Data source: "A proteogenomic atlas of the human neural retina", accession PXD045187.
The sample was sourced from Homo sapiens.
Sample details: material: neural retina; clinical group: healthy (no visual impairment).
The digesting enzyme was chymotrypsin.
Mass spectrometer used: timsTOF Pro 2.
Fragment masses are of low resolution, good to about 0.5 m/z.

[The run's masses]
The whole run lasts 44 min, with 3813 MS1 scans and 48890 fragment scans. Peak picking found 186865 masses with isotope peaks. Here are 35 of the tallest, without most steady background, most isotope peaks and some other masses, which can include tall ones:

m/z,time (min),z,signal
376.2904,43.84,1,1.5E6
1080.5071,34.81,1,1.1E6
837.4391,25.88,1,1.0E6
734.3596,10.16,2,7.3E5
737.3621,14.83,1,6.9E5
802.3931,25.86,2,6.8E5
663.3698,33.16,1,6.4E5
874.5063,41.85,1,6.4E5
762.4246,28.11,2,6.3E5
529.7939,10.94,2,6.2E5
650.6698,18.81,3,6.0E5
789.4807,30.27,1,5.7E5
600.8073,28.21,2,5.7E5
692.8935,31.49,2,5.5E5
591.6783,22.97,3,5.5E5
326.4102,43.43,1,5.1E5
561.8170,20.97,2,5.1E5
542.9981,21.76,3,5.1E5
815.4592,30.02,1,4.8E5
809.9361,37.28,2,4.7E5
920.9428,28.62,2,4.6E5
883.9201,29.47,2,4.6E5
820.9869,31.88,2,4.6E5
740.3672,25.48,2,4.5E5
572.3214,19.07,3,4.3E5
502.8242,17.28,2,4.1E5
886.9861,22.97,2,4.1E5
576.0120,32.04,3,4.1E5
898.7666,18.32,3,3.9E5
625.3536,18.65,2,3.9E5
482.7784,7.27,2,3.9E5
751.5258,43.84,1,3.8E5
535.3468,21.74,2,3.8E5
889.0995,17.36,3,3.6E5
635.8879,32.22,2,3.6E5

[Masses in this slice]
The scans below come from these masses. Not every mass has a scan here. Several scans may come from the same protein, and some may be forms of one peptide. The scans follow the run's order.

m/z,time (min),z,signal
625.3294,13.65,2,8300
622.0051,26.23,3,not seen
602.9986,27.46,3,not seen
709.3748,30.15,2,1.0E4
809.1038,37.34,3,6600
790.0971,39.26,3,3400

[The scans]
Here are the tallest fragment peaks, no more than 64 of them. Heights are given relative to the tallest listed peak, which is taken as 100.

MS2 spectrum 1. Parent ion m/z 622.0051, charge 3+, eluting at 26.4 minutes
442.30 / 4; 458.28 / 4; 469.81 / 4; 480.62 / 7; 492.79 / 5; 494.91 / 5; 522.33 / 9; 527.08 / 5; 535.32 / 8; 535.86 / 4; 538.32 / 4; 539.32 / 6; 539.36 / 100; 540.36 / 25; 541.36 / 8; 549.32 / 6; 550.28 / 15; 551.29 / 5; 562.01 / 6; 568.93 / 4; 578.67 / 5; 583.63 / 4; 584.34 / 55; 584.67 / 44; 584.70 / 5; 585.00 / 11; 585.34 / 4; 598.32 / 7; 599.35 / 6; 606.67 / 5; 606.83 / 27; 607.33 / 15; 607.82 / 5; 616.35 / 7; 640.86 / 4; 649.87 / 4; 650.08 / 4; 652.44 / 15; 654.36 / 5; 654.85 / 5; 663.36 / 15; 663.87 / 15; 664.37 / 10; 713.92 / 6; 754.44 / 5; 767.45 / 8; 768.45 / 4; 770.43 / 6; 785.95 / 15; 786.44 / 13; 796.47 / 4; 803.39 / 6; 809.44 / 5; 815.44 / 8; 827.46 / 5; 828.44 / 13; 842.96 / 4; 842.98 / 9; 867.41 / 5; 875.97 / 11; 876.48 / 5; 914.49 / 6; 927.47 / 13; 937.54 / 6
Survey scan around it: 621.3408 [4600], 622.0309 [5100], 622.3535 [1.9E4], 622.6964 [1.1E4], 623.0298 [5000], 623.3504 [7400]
Ranking:
- IPNNVKTAVC(cam)DIPPRGL (confidence 0.50)
- LPNNVKTAVC(cam)DIPPRGL (confidence 0.50)
From: Tubulin beta-4B chain (TUBB4B, P68371) (or a close relative)
Assigned peaks, assuming the first: {"442.30": "y4", "522.33": "y5-NH3", "538.32": "b5", "539.36": "y5", "540.36": "y5 iso1", "584.34": "y16³⁺", "606.83": "b11²⁺", "652.44": "y6", "663.36": "b12²⁺", "770.43": "y14²⁺", "827.46": "y15²⁺", "875.97": "y16²⁺", "927.47": "y8", "937.54": "b9"}

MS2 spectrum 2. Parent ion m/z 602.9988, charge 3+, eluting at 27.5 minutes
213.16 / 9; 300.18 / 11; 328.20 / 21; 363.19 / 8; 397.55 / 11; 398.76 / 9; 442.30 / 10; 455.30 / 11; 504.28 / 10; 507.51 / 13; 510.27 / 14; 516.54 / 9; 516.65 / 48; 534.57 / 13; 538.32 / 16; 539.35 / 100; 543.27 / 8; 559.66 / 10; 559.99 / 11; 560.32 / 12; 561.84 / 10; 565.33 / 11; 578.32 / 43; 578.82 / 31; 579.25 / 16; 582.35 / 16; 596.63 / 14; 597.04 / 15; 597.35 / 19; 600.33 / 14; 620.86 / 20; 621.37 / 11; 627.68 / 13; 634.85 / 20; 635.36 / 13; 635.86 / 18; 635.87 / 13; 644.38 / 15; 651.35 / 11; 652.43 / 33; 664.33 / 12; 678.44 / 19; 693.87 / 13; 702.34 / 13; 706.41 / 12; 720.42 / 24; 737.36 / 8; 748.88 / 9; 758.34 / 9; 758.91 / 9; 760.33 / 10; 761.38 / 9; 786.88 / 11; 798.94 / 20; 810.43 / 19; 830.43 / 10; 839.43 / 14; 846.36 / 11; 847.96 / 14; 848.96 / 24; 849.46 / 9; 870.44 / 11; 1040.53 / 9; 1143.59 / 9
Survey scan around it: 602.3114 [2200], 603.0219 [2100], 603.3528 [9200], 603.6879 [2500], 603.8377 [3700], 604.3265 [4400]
Ranking:
- IPNNVKTAVCDIPPRGL (confidence 0.50)
- LPNNVKTAVCDIPPRGL (confidence 0.50)
From: Tubulin beta-4B chain (TUBB4B, P68371) (or a close relative)
Assigned peaks, assuming the first: {"328.20": "y3-NH3", "442.30": "y4", "538.32": "b5", "539.35": "y5", "578.32": "b11²⁺", "597.35": "precursor-H2O³⁺", "634.85": "b12²⁺", "652.43": "y6", "798.94": "y15²⁺", "870.44": "y8", "1040.53": "y10 or b10"}

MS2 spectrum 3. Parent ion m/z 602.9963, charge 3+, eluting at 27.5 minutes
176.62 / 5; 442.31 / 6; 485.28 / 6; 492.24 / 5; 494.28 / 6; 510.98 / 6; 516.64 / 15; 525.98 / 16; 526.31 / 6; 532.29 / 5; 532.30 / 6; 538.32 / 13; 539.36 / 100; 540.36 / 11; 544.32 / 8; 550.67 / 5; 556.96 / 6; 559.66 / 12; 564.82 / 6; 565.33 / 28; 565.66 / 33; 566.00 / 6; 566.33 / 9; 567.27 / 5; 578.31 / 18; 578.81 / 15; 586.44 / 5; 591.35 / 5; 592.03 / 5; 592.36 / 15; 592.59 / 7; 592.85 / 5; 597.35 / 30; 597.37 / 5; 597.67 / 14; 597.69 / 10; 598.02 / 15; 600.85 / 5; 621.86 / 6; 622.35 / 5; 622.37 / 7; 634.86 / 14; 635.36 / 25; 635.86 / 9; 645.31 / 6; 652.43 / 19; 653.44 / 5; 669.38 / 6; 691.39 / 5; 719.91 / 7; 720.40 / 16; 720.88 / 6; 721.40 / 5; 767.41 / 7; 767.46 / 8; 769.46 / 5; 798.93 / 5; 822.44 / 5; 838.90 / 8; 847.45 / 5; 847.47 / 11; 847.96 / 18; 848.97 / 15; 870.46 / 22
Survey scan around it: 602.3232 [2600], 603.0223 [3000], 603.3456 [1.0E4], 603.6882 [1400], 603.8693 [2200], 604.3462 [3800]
Ranking:
- IPNNVKTAVCDIPPRGL (confidence 0.50)
- LPNNVKTAVCDIPPRGL (confidence 0.50)
From: Tubulin beta-4B chain (TUBB4B, P68371) (or a close relative)
Assigned peaks, assuming the first: {"442.31": "y4", "485.28": "y9²⁺", "538.32": "b5", "539.36": "y5", "540.36": "y5 iso1", "565.66": "y16³⁺", "578.31": "b11²⁺", "597.35": "precursor-H2O³⁺", "634.86": "b12²⁺", "652.43": "y6", "653.44": "y6 iso1", "767.46": "y7 or b7", "798.93": "y15²⁺", "847.47": "y16²⁺", "870.46": "y8"}

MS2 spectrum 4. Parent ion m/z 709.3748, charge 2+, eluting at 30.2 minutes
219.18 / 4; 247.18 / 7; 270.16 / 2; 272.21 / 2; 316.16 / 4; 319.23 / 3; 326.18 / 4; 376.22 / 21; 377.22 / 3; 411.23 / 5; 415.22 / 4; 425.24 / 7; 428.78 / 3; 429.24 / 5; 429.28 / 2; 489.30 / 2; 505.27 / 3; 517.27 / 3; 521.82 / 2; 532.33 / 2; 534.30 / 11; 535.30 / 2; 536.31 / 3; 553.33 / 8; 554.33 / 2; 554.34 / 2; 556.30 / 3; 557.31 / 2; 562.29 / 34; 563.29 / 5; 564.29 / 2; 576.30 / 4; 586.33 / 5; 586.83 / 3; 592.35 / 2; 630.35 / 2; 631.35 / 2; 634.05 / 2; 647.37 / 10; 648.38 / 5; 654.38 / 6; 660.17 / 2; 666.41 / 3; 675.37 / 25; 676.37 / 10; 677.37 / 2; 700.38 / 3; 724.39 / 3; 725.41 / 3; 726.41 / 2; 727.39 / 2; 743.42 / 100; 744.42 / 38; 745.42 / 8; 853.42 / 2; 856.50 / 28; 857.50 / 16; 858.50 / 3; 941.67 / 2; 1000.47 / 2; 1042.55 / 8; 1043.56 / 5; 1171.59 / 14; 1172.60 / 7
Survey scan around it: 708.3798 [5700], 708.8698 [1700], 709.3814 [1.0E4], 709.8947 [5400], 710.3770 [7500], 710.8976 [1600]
Ranking:
- FVEWIPNNVKTA (confidence 0.99)
From: Tubulin beta-4B chain (TUBB4B, P68371) (or a close relative)
Assigned peaks: {"219.18": "a2", "247.18": "b2", "319.23": "y3", "376.22": "b3", "377.22": "b3 iso1", "428.78": "y8²⁺", "532.33": "y5", "534.30": "a4", "562.29": "b4", "563.29": "b4 iso1", "586.33": "y10²⁺", "647.37": "a5", "675.37": "b5", "676.37": "b5 iso1", "700.38": "precursor-H2O²⁺", "725.41": "y7-H2O", "743.42": "y7", "744.42": "y7 iso1", "856.50": "y8", "857.50": "y8 iso1", "1000.47": "b8", "1042.55": "y9", "1043.56": "y9 iso1", "1171.59": "y10", "1172.60": "y10 iso1"}

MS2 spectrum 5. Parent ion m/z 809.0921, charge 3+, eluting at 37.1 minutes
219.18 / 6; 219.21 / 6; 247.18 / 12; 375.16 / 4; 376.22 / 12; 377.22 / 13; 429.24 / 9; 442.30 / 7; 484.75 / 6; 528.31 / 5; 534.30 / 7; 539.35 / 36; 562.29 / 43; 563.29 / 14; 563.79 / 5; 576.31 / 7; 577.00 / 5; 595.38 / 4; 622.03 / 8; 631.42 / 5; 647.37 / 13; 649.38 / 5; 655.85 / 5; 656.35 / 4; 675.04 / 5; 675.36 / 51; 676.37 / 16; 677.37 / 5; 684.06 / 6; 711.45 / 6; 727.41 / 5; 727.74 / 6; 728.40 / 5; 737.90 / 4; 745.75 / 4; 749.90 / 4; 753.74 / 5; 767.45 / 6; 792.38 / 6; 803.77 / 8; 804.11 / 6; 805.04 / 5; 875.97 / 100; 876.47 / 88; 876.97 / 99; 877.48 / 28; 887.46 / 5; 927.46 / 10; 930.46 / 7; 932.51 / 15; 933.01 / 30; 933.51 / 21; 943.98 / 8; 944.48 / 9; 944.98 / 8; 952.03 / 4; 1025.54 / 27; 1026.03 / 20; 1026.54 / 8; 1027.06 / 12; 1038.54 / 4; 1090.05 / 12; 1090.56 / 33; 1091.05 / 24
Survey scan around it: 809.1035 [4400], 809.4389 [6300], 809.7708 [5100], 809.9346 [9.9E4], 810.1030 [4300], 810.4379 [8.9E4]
Against scan 4, this peptide measures about 1007.52 Da heavier. Recurring here: that scan's b2, b3, b4 and b5. Moved by the same mass, divided by the ion's charge: that scan's y8²⁺ to 933.01 (y17²⁺ here), y10²⁺ to 1090.56 (y19²⁺ here).
Ranking:
- FVEWIPNNVKTAVC(cam)DIPPRGL (confidence 0.99)
From: Tubulin beta-4B chain (TUBB4B, P68371) (or a close relative)
Assigned peaks: {"219.18": "a2", "247.18": "b2", "376.22": "b3", "442.30": "y4", "534.30": "a4", "539.35": "y5", "562.29": "b4", "563.29": "b4 iso1", "622.03": "y17³⁺", "647.37": "a5", "675.36": "b5", "676.37": "b5 iso1", "749.90": "b13²⁺", "767.45": "y7", "875.97": "y16²⁺", "887.46": "b15²⁺", "927.46": "y8", "933.01": "y17²⁺", "944.48": "b16²⁺", "1025.54": "y18²⁺", "1090.56": "y19²⁺"}

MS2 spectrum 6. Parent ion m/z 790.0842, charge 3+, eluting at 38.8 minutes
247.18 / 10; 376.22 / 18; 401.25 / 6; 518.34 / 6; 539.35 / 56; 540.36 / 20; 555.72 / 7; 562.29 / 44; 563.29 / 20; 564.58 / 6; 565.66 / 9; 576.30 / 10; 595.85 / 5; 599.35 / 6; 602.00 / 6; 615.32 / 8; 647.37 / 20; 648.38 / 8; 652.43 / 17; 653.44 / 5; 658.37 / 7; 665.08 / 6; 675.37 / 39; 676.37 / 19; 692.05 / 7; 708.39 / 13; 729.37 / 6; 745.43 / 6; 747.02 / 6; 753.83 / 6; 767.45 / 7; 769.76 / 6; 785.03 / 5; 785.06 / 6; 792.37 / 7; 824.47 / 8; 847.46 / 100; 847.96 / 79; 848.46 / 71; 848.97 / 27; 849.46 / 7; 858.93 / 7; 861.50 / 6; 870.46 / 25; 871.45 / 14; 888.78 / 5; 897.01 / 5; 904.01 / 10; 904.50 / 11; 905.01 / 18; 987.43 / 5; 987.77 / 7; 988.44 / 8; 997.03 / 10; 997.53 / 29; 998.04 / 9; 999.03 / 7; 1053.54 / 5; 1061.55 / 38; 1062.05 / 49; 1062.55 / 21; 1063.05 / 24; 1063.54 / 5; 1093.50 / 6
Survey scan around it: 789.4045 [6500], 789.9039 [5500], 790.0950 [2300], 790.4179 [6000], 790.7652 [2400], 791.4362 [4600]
Compared with scan 5, the neutral mass is about 57.02 Da lighter. Recurring here: that scan's b2, b3, b4, b5, y5 and y7. Shifted by that mass, divided by the ion's charge: scan 5's b15²⁺ to 858.93, y8 to 870.46, y16²⁺ to 847.46, y17²⁺ to 904.50, y19²⁺ to 1062.05.
Ranking:
- FVEWIPNNVKTAVCDIPPRGL (confidence 0.90)
From: Tubulin beta-4B chain (TUBB4B, P68371) (or a close relative)
Assigned peaks: {"247.18": "b2", "376.22": "b3", "539.35": "y5", "540.36": "y5 iso1", "562.29": "b4", "563.29": "b4 iso1", "565.66": "y16³⁺", "647.37": "a5", "652.43": "y6", "653.44": "y6 iso1", "675.37": "b5", "676.37": "b5 iso1", "708.39": "y19³⁺", "767.45": "y7", "847.46": "y16²⁺", "858.93": "b15²⁺", "870.46": "y8", "871.45": "y8 iso1", "904.50": "y17²⁺", "997.53": "y18²⁺", "1062.05": "y19²⁺"}

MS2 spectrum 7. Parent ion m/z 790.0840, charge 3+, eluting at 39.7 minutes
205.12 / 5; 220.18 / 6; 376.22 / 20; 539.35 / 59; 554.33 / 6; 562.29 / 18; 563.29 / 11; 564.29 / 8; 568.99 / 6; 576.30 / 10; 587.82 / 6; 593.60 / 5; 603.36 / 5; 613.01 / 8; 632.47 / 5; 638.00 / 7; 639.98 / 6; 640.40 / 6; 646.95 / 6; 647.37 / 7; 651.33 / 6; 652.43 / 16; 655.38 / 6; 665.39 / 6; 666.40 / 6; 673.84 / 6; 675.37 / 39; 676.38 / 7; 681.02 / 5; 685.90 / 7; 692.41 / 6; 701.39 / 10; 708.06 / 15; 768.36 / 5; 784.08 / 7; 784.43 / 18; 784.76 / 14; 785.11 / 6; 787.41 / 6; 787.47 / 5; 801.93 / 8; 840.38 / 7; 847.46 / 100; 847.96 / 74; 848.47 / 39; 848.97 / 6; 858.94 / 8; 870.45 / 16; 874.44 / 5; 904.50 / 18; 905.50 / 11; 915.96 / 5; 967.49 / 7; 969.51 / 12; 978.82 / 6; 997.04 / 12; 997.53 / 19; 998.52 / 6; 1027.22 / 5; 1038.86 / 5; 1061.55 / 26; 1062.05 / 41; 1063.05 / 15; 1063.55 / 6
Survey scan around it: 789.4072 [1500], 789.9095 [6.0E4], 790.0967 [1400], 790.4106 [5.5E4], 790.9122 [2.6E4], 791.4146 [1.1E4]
The same precursor as scan 6. The peaks in common include scan 6's y5, y6, y8, y16²⁺, y17²⁺, y18²⁺, y19²⁺ and y19³⁺.
Ranking:
- FVEWIPNNVKTAVCDIPPRGL (confidence 0.90)
From: Tubulin beta-4B chain (TUBB4B, P68371) (or a close relative)
Assigned peaks: {"376.22": "b3", "539.35": "y5", "562.29": "b4", "647.37": "a5", "652.43": "y6", "675.37": "b5", "676.38": "b5 iso1", "708.06": "y19³⁺", "784.43": "precursor-H2O³⁺", "847.46": "y16²⁺", "858.94": "b15²⁺", "870.45": "y8", "904.50": "y17²⁺", "969.51": "y9", "997.53": "y18²⁺", "1062.05": "y19²⁺"}

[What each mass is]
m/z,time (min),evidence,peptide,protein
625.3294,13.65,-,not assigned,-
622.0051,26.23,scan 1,IPNNVKTAVC(cam)DIPPRGL (I or L uncertain),TUBB4B (or a close relative)
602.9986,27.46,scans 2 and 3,IPNNVKTAVCDIPPRGL (I or L uncertain),TUBB4B (or a close relative)
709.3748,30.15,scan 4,FVEWIPNNVKTA,TUBB4B (or a close relative)
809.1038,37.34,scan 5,FVEWIPNNVKTAVC(cam)DIPPRGL,TUBB4B (or a close relative)
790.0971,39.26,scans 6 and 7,FVEWIPNNVKTAVCDIPPRGL,TUBB4B (or a close relative)

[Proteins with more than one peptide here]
- Scans 1, 2, 3, 4, 5, 6 and 7: 3 peptides of Tubulin beta-4B chain (TUBB4B, P68371). These scans cover residues 341-361 of its 445 residues. Each could also come from a close relative.